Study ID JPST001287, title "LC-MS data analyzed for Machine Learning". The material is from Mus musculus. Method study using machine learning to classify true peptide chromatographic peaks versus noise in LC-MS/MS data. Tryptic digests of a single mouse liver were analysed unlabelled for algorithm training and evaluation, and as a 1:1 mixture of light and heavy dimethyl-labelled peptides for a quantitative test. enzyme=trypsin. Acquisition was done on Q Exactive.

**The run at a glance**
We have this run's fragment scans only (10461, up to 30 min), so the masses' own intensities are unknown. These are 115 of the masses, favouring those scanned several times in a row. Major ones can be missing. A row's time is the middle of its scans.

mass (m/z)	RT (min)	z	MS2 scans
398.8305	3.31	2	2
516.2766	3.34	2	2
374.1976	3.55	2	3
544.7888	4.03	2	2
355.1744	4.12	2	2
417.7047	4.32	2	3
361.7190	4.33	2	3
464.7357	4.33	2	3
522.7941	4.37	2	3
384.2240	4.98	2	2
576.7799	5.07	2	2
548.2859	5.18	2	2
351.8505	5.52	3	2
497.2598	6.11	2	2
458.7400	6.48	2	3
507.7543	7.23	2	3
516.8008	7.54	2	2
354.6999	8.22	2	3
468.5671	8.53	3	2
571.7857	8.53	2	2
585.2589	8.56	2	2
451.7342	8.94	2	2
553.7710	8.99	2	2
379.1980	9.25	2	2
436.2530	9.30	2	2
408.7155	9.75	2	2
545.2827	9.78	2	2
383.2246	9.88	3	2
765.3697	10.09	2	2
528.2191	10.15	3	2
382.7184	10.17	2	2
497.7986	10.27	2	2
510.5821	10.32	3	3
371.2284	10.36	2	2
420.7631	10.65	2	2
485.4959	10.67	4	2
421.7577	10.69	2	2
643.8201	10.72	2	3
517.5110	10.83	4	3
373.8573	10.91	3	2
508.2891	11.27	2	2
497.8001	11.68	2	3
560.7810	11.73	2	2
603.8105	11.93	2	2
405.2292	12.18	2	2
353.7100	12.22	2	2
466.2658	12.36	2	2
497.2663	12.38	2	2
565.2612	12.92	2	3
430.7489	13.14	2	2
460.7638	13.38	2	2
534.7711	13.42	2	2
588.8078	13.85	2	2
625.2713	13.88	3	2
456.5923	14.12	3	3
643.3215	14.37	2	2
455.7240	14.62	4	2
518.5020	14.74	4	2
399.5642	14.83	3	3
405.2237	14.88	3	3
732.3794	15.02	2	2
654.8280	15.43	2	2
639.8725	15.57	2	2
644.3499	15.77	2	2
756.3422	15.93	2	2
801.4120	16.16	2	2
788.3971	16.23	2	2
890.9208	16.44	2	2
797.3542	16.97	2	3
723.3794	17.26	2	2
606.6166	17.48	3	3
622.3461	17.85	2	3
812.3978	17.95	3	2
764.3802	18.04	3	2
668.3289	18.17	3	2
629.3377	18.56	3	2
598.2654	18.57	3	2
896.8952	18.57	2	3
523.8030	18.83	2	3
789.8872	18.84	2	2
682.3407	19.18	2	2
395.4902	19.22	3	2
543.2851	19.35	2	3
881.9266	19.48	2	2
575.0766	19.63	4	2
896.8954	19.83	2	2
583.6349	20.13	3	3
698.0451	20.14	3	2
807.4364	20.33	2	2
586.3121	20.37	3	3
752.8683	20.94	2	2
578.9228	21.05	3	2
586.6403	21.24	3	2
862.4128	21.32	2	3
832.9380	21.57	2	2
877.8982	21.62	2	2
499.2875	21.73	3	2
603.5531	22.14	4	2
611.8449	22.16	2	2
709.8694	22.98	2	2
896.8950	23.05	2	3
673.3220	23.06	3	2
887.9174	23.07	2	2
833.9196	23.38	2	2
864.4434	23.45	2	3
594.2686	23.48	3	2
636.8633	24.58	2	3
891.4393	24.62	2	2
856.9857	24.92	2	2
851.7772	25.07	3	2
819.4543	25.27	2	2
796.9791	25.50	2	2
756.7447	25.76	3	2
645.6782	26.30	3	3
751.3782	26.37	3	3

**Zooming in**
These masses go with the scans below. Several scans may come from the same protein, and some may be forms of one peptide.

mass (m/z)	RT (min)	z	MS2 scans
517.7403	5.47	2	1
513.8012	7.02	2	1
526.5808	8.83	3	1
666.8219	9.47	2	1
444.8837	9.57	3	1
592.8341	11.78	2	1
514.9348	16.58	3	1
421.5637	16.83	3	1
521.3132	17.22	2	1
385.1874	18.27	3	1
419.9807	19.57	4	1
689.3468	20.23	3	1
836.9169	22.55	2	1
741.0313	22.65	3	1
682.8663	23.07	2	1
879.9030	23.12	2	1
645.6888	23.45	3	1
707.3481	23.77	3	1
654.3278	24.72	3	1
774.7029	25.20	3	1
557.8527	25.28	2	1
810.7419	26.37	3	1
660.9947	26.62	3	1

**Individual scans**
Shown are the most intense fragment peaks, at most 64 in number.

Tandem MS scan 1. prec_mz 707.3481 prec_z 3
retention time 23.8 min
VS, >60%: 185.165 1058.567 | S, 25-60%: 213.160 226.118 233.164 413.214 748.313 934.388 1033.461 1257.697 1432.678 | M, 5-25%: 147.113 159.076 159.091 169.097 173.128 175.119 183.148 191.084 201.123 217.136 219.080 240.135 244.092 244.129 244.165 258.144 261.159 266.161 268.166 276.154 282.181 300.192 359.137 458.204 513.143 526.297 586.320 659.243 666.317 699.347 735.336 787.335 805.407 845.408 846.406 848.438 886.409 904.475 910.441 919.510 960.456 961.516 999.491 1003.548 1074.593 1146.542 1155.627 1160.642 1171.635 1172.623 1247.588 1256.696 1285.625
First choice: VLSMTGVGQTLVWC(+119.00)LHKE
Est. probability: 90%
Also possible: none
Ion assignments: [(159.091, "imm. W"), (185.165, "a2"), (213.160, "b2"), (258.144, "y2-H2O"), (276.154, "y2"), (282.181, "b3-H2O"), (300.192, "b3"), (413.214, "y3"), (526.297, "y4"), (659.243, "int WC(+119.00)LH"), (748.313, "y5"), (845.408, "y14++"), (934.388, "y6"), (1033.461, "y7"), (1146.542, "y8"), (1247.588, "y9"), (1432.678, "y11")]

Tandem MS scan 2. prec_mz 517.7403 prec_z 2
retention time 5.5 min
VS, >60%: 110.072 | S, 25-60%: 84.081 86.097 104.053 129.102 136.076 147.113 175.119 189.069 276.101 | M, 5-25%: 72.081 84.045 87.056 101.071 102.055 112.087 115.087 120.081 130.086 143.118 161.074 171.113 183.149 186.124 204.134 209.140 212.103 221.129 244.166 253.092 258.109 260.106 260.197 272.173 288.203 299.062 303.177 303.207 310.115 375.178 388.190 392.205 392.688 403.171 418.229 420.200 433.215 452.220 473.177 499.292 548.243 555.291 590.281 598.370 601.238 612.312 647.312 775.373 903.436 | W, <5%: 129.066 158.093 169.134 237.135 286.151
First choice: MGAYGHDVGK
Est. probability: 99%
Also possible: none
Ion assignments: [(72.081, "imm. V"), (84.081, "imm. K-NH3"), (101.071, "int GA-CO"), (104.053, "imm. M"), (110.072, "imm. H"), (129.066, "int GA"), (129.102, "y1-H2O"), (130.086, "y1-NH3"), (136.076, "imm. Y"), (147.113, "y1"), (161.074, "a2"), (186.124, "y2-H2O"), (189.069, "b2"), (204.134, "y2"), (253.092, "int HD"), (260.106, "b3"), (303.207, "y3"), (310.115, "int GHD"), (388.190, "y7++"), (418.229, "y4"), (452.220, "y9++"), (473.177, "int YGHD"), (555.291, "y5"), (612.312, "y6"), (775.373, "y7"), (903.436, "y9")]

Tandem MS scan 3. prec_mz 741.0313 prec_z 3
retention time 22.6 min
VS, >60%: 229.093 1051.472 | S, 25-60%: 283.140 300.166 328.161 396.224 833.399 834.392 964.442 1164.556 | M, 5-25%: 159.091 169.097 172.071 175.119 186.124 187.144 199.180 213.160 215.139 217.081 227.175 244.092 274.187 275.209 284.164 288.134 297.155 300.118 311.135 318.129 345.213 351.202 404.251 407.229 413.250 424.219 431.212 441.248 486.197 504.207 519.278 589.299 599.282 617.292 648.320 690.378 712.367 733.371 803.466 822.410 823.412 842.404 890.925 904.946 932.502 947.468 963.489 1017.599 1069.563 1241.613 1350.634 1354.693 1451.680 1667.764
First choice: GGNVLITDTWISMGQEDEKK
Est. probability: 99%
Also possible: none
Ion assignments: [(159.091, "imm. W"), (172.071, "int GN"), (187.144, "int IT-CO"), (199.180, "int LI-CO"), (213.160, "int VL"), (215.139, "int IT"), (217.081, "int TD"), (227.175, "int LI"), (229.093, "b3"), (275.209, "y2"), (288.134, "int TW"), (300.118, "int TDT-H2O"), (300.166, "a4"), (311.135, "b4-NH3"), (318.129, "int TDT"), (328.161, "b4"), (404.251, "y3"), (413.250, "a5"), (424.219, "b5-NH3"), (431.212, "int ITDT"), (441.248, "b5"), (504.207, "int TDTW"), (519.278, "y4"), (648.320, "y5"), (833.399, "y7"), (890.925, "y15++"), (947.468, "y16++"), (964.442, "y8"), (1051.472, "y9"), (1164.556, "y10"), (1350.634, "y11"), (1451.680, "y12"), (1667.764, "y14")]

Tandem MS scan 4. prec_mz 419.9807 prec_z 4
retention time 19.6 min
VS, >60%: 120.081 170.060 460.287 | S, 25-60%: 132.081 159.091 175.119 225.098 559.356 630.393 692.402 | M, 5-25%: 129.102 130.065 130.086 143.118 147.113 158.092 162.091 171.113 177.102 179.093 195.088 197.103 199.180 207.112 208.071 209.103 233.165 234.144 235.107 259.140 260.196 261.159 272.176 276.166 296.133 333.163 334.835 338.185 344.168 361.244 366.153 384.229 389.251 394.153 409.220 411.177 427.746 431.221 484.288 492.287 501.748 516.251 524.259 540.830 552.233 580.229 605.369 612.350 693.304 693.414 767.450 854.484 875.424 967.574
First choice: WSHWILSHAVALTR
Est. probability: 99%
Also possible: none
Ion assignments: [(158.092, "y1-NH3"), (159.091, "imm. W"), (175.119, "y1"), (259.140, "y2-NH3"), (276.166, "y2"), (296.133, "int SHA"), (338.185, "int LSH"), (384.229, "y7++"), (389.251, "y3"), (409.220, "int LSHA"), (411.177, "b3"), (427.746, "y8++"), (460.287, "y4"), (484.288, "y9++"), (524.259, "b8++"), (540.830, "y10++"), (559.356, "y5"), (630.393, "y6"), (767.450, "y7"), (854.484, "y8"), (967.574, "y9")]

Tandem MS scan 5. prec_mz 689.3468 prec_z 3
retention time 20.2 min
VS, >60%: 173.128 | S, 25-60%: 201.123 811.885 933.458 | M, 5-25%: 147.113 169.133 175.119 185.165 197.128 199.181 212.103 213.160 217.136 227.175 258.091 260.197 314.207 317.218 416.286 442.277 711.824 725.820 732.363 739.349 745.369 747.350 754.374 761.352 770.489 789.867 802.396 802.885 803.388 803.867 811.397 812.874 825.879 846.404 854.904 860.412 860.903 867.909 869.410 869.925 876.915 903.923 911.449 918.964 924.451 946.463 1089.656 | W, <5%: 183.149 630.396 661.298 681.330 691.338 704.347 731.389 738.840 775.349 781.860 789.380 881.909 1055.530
First choice: no peptide assigned

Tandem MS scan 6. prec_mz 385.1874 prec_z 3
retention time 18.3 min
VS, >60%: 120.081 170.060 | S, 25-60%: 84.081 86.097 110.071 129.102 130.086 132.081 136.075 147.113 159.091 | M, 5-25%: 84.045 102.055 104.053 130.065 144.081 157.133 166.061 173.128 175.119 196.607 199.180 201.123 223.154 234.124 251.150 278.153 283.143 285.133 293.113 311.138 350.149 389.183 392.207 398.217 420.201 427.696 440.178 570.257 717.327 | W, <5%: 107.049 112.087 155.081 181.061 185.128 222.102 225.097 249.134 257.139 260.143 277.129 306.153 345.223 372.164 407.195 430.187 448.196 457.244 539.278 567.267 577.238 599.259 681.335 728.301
First choice: WLHFYEMK
Est. probability: 99%
Also possible: none
Ion assignments: [(84.045, "imm. E-H2O"), (84.081, "imm. K-NH3"), (86.097, "imm. L/I"), (102.055, "imm. E"), (104.053, "imm. M"), (110.071, "imm. H"), (120.081, "imm. F"), (129.102, "y1-H2O"), (130.086, "y1-NH3"), (136.075, "imm. Y"), (147.113, "y1"), (159.091, "imm. W"), (223.154, "int LH-CO"), (251.150, "int LH"), (257.139, "int HF-CO"), (260.143, "y2-H2O"), (278.153, "y2"), (283.143, "int FY-CO"), (285.133, "int HF"), (293.113, "int YE"), (311.138, "int FY"), (389.183, "y3-H2O"), (398.217, "int LHF"), (407.195, "y3"), (427.696, "y6++"), (440.178, "int FYE"), (448.196, "int HFY"), (570.257, "y4"), (577.238, "int HFYE"), (717.327, "y5")]

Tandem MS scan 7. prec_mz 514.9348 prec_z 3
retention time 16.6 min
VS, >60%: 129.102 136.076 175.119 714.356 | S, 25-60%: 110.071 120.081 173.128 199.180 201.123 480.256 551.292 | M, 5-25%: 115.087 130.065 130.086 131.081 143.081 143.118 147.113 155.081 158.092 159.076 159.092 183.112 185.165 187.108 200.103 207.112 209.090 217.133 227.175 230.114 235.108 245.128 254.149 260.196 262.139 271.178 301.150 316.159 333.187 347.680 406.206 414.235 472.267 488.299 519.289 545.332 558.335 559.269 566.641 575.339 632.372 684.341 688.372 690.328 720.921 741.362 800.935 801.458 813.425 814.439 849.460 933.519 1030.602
First choice: LSAAAQSTVYAFSAR
Est. probability: 99%
Also possible: none
Ion assignments: [(115.087, "int AA-CO"), (120.081, "imm. F"), (131.081, "int SA-CO"), (136.076, "imm. Y"), (143.081, "int AA"), (158.092, "y1-NH3"), (159.076, "int SA"), (173.128, "a2"), (175.119, "y1"), (183.112, "b2-H2O"), (200.103, "int AQ"), (201.123, "b2"), (207.112, "int YA-CO"), (230.114, "int SAA"), (235.108, "int YA"), (254.149, "b3-H2O"), (301.150, "int SAAA"), (316.159, "y3-NH3"), (333.187, "y3"), (414.235, "b5"), (480.256, "y4"), (551.292, "y5"), (714.356, "y6"), (813.425, "y7")]

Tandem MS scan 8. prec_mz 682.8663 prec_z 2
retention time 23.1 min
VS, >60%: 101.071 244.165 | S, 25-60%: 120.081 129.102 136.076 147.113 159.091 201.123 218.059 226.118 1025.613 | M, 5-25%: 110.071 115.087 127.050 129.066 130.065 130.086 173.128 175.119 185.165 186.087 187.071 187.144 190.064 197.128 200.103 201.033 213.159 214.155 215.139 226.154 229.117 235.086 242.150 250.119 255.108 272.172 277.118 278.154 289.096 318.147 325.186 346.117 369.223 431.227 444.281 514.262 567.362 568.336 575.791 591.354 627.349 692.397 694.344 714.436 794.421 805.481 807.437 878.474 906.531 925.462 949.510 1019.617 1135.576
First choice: GC(+57.02)QLTLTFSIPK
Est. probability: 99%
Also possible: none
Ion assignments: [(101.071, "imm. Q"), (120.081, "imm. F"), (129.102, "y1-H2O"), (130.086, "y1-NH3"), (147.113, "y1"), (190.064, "a2"), (218.059, "b2"), (226.154, "y2-H2O"), (244.165, "y2"), (346.117, "b3"), (444.281, "y4"), (591.354, "y5"), (692.397, "y6"), (805.481, "y7"), (906.531, "y8"), (1019.617, "y9")]
Probably co-isolated: DLGEAALNEYLR [z=2] - y1 175.119, b2 229.117, y6 807.437, y7 878.474, y8 949.510, y10 1135.576

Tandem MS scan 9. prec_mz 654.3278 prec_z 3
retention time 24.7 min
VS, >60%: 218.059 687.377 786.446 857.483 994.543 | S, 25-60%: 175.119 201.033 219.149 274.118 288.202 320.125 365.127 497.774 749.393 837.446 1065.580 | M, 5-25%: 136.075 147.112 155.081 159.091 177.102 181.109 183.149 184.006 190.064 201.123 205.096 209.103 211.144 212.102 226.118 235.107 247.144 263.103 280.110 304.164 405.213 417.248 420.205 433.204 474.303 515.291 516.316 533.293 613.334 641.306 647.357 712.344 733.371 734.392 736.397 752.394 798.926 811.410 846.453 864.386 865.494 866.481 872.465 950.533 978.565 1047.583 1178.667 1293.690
First choice: GC(+57.02)FVGFDLAHAVGNVELR
Est. probability: 99%
Also possible: none
Ion assignments: [(175.119, "y1"), (177.102, "int GF-CO"), (181.109, "int AH-CO"), (190.064, "a2"), (205.096, "int GF"), (209.103, "int AH"), (218.059, "b2"), (219.149, "int FV-CO"), (235.107, "int FD-CO"), (247.144, "int FV"), (263.103, "int FD"), (288.202, "y2"), (304.164, "int FVG"), (320.125, "int GFD"), (365.127, "b3"), (417.248, "y3"), (433.204, "int GFDL"), (497.774, "y9++"), (516.316, "y4"), (533.293, "y10++"), (613.334, "y5-NH3"), (687.377, "y6"), (749.393, "y14++"), (786.446, "y7"), (798.926, "y15++"), (857.483, "y8"), (872.465, "y16++"), (994.543, "y9"), (1065.580, "y10"), (1178.667, "y11"), (1293.690, "y12")]

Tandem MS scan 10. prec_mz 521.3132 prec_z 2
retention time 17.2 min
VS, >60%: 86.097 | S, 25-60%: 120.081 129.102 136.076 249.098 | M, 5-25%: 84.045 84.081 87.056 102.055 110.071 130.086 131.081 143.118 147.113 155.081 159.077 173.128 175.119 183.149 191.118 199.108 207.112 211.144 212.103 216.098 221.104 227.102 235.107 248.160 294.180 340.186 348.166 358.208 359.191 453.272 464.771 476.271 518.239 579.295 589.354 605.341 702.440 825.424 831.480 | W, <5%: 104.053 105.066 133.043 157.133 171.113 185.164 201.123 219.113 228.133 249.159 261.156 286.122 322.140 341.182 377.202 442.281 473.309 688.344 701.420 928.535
First choice: LPEILVETK
Est. probability: 99%
Also possible: none
Ion assignments: [(84.045, "imm. E-H2O"), (84.081, "imm. K-NH3"), (86.097, "imm. L/I"), (102.055, "imm. E"), (129.102, "y1-H2O"), (130.086, "y1-NH3"), (147.113, "y1"), (183.149, "a2"), (211.144, "b2"), (248.160, "y2"), (340.186, "b3"), (359.191, "y3-H2O"), (377.202, "y3"), (453.272, "b4"), (464.771, "y8++"), (476.271, "y4"), (589.354, "y5"), (702.440, "y6"), (831.480, "y7"), (928.535, "y8")]

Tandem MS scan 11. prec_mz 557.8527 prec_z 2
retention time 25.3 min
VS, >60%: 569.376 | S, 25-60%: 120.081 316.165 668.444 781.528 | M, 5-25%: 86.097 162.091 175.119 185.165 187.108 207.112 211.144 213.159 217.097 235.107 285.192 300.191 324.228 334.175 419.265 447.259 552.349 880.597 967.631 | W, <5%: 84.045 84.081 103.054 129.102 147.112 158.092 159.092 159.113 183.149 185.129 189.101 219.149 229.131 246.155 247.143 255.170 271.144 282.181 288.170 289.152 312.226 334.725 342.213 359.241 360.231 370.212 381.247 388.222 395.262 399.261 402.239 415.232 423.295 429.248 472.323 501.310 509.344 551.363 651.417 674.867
First choice: FSVLVPLLAR
Est. probability: 99%
Also possible: none
Ion assignments: [(86.097, "imm. L/I"), (120.081, "imm. F"), (158.092, "y1-NH3"), (159.113, "int SV-CO"), (175.119, "y1"), (183.149, "int PL-CO"), (185.129, "int LA"), (185.165, "int VL-CO"), (187.108, "int SV"), (207.112, "a2"), (211.144, "int PL"), (213.159, "int VL"), (217.097, "b2-H2O"), (229.131, "y2-NH3"), (235.107, "b2"), (246.155, "y2"), (282.181, "int SVL-H2O"), (285.192, "y5++"), (300.191, "int SVL"), (312.226, "int VLV"), (316.165, "b3-H2O"), (324.228, "int PLL"), (334.175, "b3"), (334.725, "y6++"), (342.213, "y3-NH3"), (359.241, "y3"), (395.262, "int PLLA"), (399.261, "int SVLV"), (419.265, "a4"), (423.295, "int LVPL"), (429.248, "b4-H2O"), (447.259, "b4"), (472.323, "y4"), (552.349, "y5-NH3"), (569.376, "y5"), (651.417, "y6-NH3"), (668.444, "y6"), (781.528, "y7"), (880.597, "y8"), (967.631, "y9")]

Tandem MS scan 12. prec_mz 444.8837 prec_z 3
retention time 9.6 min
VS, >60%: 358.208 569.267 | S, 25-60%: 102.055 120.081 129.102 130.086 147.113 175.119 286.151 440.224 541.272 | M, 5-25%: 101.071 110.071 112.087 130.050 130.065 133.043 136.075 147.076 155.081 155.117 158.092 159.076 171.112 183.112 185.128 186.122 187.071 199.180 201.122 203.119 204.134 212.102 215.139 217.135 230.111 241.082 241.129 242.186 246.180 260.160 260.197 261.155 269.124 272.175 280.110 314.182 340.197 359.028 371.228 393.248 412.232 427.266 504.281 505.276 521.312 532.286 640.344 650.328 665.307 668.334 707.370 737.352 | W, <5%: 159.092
First choice: REPGEVC(+57.02)FPGGK
Est. probability: 99%
Also possible: none
Ion assignments: [(102.055, "imm. E"), (112.087, "imm. R-NH3"), (120.081, "imm. F"), (129.102, "y1-H2O"), (130.086, "y1-NH3"), (133.043, "imm. C(cam)"), (147.113, "y1"), (155.081, "int PG"), (159.076, "int GE-CO"), (186.122, "y2-H2O"), (187.071, "int GE"), (204.134, "y2"), (212.102, "b4-NH3++"), (261.155, "y3"), (269.124, "b2-NH3"), (286.151, "b2"), (340.197, "y4-H2O"), (358.208, "y4"), (412.232, "a4"), (440.224, "b4"), (505.276, "y5"), (541.272, "a5"), (569.267, "b5"), (640.344, "a6"), (650.328, "b6-H2O"), (665.307, "y6"), (668.334, "b6")]

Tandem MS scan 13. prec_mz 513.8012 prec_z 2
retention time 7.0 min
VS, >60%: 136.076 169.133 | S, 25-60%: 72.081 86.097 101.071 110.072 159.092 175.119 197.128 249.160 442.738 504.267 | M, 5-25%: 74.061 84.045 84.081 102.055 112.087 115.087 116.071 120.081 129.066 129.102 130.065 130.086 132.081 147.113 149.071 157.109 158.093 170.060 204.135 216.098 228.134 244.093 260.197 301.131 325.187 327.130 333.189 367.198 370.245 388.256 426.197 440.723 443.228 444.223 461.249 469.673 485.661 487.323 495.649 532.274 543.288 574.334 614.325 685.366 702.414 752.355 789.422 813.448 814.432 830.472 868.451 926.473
First choice: PVQSQVQLK
Est. probability: 99%
Also possible: none
Ion assignments: [(72.081, "imm. V"), (84.045, "imm. Q-NH3"), (84.081, "imm. K-NH3"), (86.097, "imm. L/I"), (101.071, "imm. Q"), (129.102, "y1-H2O"), (130.086, "y1-NH3"), (147.113, "y1"), (169.133, "a2"), (197.128, "b2"), (260.197, "y2"), (325.187, "b3"), (370.245, "y3-H2O"), (388.256, "y3"), (443.228, "int VQSQ"), (487.323, "y4"), (702.414, "y6"), (813.448, "y7-NH3"), (830.472, "y7")]

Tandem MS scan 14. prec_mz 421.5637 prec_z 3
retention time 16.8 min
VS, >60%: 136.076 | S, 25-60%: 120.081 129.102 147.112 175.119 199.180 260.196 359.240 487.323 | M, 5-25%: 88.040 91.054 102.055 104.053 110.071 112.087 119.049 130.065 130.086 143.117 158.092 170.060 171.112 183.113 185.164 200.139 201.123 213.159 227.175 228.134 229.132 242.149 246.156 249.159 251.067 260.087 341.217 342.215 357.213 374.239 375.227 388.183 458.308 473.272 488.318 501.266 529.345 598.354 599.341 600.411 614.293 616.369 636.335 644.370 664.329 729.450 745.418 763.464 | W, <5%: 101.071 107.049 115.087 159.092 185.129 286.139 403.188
First choice: VLSSMTDAVLAR
Est. probability: 99%
Also possible: none
Ion assignments: [(88.040, "imm. D"), (104.053, "imm. M"), (112.087, "imm. R-NH3"), (158.092, "y1-NH3"), (175.119, "y1"), (185.164, "a2"), (213.159, "b2"), (229.132, "y2-NH3"), (246.156, "y2"), (286.139, "int DAV"), (342.215, "y3-NH3"), (359.240, "y3"), (458.308, "y4"), (529.345, "y5"), (644.370, "y6"), (745.418, "y7")]
Probably co-isolated: KSDGIYIINLK [z=3] - y1 147.112, y2 260.196, y3 374.239, b4 388.183, y4 487.323, b5 501.266, y5 600.411, b6 664.329

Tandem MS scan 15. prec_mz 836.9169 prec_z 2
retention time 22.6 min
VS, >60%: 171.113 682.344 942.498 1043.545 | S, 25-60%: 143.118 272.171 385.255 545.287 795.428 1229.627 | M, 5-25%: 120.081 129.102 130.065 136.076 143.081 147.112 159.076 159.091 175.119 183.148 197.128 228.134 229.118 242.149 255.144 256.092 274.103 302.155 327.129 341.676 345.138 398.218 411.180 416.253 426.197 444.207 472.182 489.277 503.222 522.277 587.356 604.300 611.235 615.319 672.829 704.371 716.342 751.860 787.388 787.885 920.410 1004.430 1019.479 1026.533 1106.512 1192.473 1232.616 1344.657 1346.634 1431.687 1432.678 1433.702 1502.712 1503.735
First choice: VAASDWTFLHC(+57.02)LPR
Est. probability: 99%
Also possible: none
Ion assignments: [(120.081, "imm. F"), (143.081, "int AA"), (143.118, "a2"), (159.076, "int AS"), (159.091, "imm. W"), (171.113, "b2"), (175.119, "y1"), (242.149, "b3"), (255.144, "y2-NH3"), (256.092, "int ASD-H2O"), (272.171, "y2"), (274.103, "int ASD"), (345.138, "int AASD"), (385.255, "y3"), (398.218, "int FLH"), (411.180, "int LHC(+57.02)"), (426.197, "b5-H2O"), (444.207, "b5"), (522.277, "y8++"), (545.287, "y4"), (615.319, "y9++"), (672.829, "y10++"), (682.344, "y5"), (716.342, "y11++"), (751.860, "y12++"), (787.388, "y13++"), (787.885, "y13++ iso1"), (795.428, "y6"), (942.498, "y7"), (1043.545, "y8"), (1229.627, "y9"), (1344.657, "y10"), (1431.687, "y11"), (1432.678, "y11 iso1"), (1502.712, "y12")]

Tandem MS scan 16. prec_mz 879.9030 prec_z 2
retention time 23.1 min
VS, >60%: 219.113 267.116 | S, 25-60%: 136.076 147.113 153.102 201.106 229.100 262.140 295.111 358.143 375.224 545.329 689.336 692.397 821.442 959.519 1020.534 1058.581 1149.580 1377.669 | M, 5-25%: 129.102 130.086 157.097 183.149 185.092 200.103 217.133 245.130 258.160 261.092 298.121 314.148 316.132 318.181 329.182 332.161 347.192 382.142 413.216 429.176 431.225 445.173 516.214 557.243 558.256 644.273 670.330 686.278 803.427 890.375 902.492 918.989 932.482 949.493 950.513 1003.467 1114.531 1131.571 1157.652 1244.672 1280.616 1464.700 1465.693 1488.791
First choice: YMSPMEAQEFGILDK
Est. probability: 99%
Also possible: none
Ion assignments: [(129.102, "y1-H2O"), (130.086, "y1-NH3"), (136.076, "imm. Y"), (147.113, "y1"), (157.097, "int SP-CO"), (185.092, "int SP"), (200.103, "int AQ"), (201.106, "int PM-CO"), (229.100, "int PM"), (261.092, "int ME"), (262.140, "y2"), (267.116, "a2"), (295.111, "b2"), (298.121, "int MSP-H2O"), (316.132, "int MSP"), (318.181, "int FGI"), (358.143, "int PME"), (375.224, "y3"), (382.142, "b3"), (429.176, "int PMEA"), (445.173, "int SPME"), (545.329, "y5"), (686.278, "int PMEAQE"), (689.336, "y12++"), (692.397, "y6"), (803.427, "y7-H2O"), (821.442, "y7"), (949.493, "y8"), (1020.534, "y9"), (1131.571, "y10-H2O"), (1149.580, "y10"), (1280.616, "y11"), (1377.669, "y12"), (1464.700, "y13"), (1465.693, "y13 iso1")]

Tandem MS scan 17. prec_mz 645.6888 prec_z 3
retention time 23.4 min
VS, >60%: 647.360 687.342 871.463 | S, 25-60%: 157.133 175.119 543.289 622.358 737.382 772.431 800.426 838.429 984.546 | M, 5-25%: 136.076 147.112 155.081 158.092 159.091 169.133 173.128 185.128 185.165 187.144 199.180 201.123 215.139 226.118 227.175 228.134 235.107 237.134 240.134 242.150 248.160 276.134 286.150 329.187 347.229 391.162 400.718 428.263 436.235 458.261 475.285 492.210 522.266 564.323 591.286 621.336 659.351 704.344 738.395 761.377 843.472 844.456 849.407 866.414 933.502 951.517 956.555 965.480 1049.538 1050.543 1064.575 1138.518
First choice: KHEEGRLTLAGLGAQQAR
Est. probability: 90%
Also possible: none
Ion assignments: [(158.092, "y1-NH3"), (175.119, "y1"), (400.718, "y8++"), (436.235, "y9++"), (800.426, "y8"), (871.463, "y9"), (984.546, "y10"), (1064.575, "b9")]

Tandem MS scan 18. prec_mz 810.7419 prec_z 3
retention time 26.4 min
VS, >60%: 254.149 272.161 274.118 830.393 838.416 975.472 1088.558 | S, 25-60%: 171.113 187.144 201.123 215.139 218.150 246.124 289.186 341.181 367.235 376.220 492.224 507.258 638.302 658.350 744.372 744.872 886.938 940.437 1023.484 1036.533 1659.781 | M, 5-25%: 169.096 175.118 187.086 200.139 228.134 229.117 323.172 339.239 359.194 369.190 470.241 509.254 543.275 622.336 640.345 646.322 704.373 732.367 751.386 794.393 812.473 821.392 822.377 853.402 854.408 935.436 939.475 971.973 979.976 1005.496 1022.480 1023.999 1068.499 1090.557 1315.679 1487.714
First choice: GLTLSWIGDGN(+0.98)NILHSIMMSAAK
Est. probability: 85%
Also possible: GLTLSWIGDGNN(+0.98)ILHSIMMSAAK, 10%
The doubt is over which residue is modified.
Ion assignments for the first candidate: [(171.113, "b2"), (187.144, "int LT-CO"), (200.139, "y2-H2O"), (201.123, "y2-NH3"), (215.139, "int LT"), (218.150, "y2"), (228.134, "int NI"), (246.124, "int SW-CO"), (254.149, "b3-H2O"), (272.161, "b3"), (274.118, "int SW"), (289.186, "y3"), (359.194, "y4-NH3"), (367.235, "b4-H2O"), (376.220, "y4"), (507.258, "y5"), (638.302, "y6"), (640.345, "b6-H2O"), (658.350, "b6"), (744.372, "y14++"), (744.872, "y14++ iso1"), (751.386, "y7"), (821.392, "y8-NH3"), (830.393, "y16++"), (838.416, "y8"), (886.938, "y17++"), (975.472, "y9"), (979.976, "y18++"), (1023.484, "y19++"), (1088.558, "y10"), (1315.679, "y12"), (1487.714, "y14"), (1659.781, "y16")]

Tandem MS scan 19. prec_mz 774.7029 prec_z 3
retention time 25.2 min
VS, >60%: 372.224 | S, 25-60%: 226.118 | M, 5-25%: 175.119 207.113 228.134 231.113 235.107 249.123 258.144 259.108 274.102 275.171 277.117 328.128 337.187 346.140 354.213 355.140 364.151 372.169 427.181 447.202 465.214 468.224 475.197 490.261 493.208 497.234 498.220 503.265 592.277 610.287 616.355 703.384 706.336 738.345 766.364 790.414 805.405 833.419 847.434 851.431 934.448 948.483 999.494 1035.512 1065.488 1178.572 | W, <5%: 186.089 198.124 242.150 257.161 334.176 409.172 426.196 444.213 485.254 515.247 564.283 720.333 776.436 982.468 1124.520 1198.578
First choice: EFSFVQLSDAYSTGSSLMPQK
Est. probability: 99%
Also possible: none
Ion assignments: [(198.124, "int PQ-CO"), (207.113, "int FS-CO"), (226.118, "int PQ"), (228.134, "int VQ"), (235.107, "int FS"), (242.150, "int QL"), (249.123, "a2"), (257.161, "y2-H2O"), (258.144, "y2-NH3"), (259.108, "b2-H2O"), (274.102, "int SDA"), (275.171, "y2"), (277.117, "b2"), (334.176, "int SFV"), (346.140, "b3-H2O"), (354.213, "y3-H2O"), (364.151, "b3"), (372.224, "y3"), (409.172, "int YSTG"), (485.254, "y4-H2O"), (493.208, "b4-H2O"), (503.265, "y4"), (592.277, "b5-H2O"), (610.287, "b5"), (703.384, "y6"), (720.333, "b6-H2O"), (738.345, "b6"), (790.414, "y7"), (833.419, "b7-H2O"), (847.434, "y8"), (851.431, "b7"), (948.483, "y9"), (1035.512, "y10"), (1124.520, "b10"), (1198.578, "y11")]

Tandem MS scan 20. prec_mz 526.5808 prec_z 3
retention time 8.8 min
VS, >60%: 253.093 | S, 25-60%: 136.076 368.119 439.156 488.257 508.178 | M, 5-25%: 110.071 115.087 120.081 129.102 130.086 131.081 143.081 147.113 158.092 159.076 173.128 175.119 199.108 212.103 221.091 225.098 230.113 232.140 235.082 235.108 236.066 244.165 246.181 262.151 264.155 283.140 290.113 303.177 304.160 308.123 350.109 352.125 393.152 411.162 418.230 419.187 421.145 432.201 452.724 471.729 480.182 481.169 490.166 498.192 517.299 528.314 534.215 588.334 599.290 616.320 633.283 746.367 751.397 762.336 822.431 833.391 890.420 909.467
First choice: FFHQMAAEQGQAGR
Est. probability: 99%
Also possible: none
Ion assignments: [(110.071, "imm. H"), (120.081, "imm. F"), (158.092, "y1-NH3"), (175.119, "y1"), (232.140, "y2"), (303.177, "y3"), (432.201, "b3"), (488.257, "y5"), (599.290, "y6-NH3"), (616.320, "y6"), (633.283, "y12-H2O++"), (762.336, "b6"), (833.391, "b7")]

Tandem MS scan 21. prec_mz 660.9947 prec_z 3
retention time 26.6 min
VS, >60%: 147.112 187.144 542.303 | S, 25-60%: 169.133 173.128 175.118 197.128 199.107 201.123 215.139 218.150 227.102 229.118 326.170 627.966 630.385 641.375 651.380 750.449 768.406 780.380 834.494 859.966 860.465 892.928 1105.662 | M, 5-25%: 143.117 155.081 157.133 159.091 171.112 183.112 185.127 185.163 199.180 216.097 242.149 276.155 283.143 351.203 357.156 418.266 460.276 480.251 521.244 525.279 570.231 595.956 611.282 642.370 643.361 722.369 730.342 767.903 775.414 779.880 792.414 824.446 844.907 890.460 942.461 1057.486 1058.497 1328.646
First choice: no peptide assigned

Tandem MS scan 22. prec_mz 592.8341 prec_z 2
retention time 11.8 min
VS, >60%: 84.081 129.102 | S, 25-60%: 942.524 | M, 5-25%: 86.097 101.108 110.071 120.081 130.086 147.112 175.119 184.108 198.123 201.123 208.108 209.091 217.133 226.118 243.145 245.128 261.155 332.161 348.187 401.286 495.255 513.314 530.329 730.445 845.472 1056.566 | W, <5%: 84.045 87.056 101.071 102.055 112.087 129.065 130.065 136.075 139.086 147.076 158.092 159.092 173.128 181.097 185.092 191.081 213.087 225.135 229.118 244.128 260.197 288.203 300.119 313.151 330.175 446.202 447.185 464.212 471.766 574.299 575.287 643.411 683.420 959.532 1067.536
First choice: KNPDSLELIR
Est. probability: 99%
Also possible: none
Ion assignments: [(84.045, "imm. E-H2O"), (84.081, "imm. K-NH3"), (86.097, "imm. L/I"), (87.056, "imm. N"), (101.108, "a1"), (102.055, "imm. E"), (112.087, "imm. R-NH3"), (158.092, "y1-NH3"), (175.119, "y1"), (225.135, "b2-H2O"), (226.118, "b2-NH3"), (243.145, "b2"), (288.203, "y2"), (300.119, "int PDS"), (401.286, "y3"), (471.766, "y8++"), (530.329, "y4"), (643.411, "y5"), (730.445, "y6"), (845.472, "y7"), (942.524, "y8"), (1056.566, "y9")]

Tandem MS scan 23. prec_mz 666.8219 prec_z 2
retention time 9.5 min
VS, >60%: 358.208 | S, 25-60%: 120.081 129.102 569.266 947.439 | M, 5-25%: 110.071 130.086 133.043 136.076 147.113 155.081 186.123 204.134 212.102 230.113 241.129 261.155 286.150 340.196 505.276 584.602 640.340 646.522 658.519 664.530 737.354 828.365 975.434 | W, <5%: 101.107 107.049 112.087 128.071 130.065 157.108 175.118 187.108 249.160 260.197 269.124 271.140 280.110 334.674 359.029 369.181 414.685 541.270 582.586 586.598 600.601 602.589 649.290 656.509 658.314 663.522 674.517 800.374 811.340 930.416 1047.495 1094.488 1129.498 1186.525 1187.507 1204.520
The same neutral mass as scan 12, at another charge and at about the same time. The peaks in common include scan 12's b2, b5, y1, y2, y3, y4 and y5.
First choice: REPGEVC(+57.02)FPGGK
Est. probability: 99%
Also possible: none
Ion assignments: [(101.107, "imm. K"), (112.087, "imm. R-NH3"), (120.081, "imm. F"), (129.102, "y1-H2O"), (130.086, "y1-NH3"), (133.043, "imm. C(cam)"), (147.113, "y1"), (155.081, "int PG"), (186.123, "y2-H2O"), (187.108, "y2-NH3"), (204.134, "y2"), (212.102, "int PGG"), (261.155, "y3"), (269.124, "b2-NH3"), (286.150, "b2"), (334.674, "b6++"), (340.196, "y4-H2O"), (358.208, "y4"), (414.685, "b7++"), (505.276, "y5"), (541.270, "a5"), (569.266, "b5"), (658.314, "prec-NH3++"), (800.374, "a7"), (811.340, "b7-NH3"), (828.365, "b7"), (947.439, "a8"), (975.434, "b8"), (1047.495, "y10"), (1129.498, "b10"), (1186.525, "b11")]

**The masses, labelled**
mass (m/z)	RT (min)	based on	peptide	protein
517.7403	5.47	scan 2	MGAYGHDVGK	Kynu
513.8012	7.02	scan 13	PVQSQVQLK	Otc
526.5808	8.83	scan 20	FFHQMAAEQGQAGR	Prodh
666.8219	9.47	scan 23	REPGEVC(+57.02)FPGGK	Nudt7
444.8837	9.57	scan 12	REPGEVC(+57.02)FPGGK	Nudt7
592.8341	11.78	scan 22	KNPDSLELIR	Asl
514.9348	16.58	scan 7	LSAAAQSTVYAFSAR	Gpx1
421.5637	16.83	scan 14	VLSSMTDAVLAR	Otc
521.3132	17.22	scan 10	LPEILVETK	Ldhd
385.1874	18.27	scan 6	WLHFYEMK	Ester hydrolase C11orf54 homolog (Q91V76)
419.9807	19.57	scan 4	WSHWILSHAVALTR	Asl
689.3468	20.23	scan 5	unknown	-
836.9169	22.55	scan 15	VAASDWTFLHC(+57.02)LPR	Otc
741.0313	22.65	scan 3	GGNVLITDTWISMGQEDEKK	Otc
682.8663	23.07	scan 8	GC(+57.02)QLTLTFSIPK	Kynu
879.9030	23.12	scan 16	YMSPMEAQEFGILDK	Clpp
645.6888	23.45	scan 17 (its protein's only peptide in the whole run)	KHEEGRLTLAGLGAQQAR	Trpm5 (rests on one peptide)
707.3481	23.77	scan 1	VLSMTGVGQTLVWC(+119.00)LHKE	Gchfr
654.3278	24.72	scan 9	GC(+57.02)FVGFDLAHAVGNVELR	Kynu
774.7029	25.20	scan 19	EFSFVQLSDAYSTGSSLMPQK	Asl
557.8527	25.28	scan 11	FSVLVPLLAR	Nudt7
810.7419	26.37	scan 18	GLTLSWIGDGN(+0.98)NILHSIMMSAAK (site uncertain)	Otc
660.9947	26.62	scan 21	unknown	-

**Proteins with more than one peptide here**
- Scans 2, 8 and 9: 3 peptides of Kynureninase (Kynu, Q9CXF0). These scans cover residues 97-106, 244-261 and 400-411 of its 464 residues.
- Scans 3, 13, 14, 15 and 18: 5 peptides of Ornithine transcarbamylase, mitochondrial (Otc, P11725). These scans cover residues 30-38, 130-141, 188-210, 256-275 and 293-306 of its 354 residues.
- Scans 4, 19 and 22: 3 peptides of Argininosuccinate lyase (Asl, Q91YI0). These scans cover residues 169-182 and 267-297 of its 464 residues.
- Scans 11, 12 and 23: 2 peptides of Peroxisomal coenzyme A diphosphatase NUDT7 (Nudt7, Q99P30). These scans cover residues 40-49 and 66-77 of its 236 residues.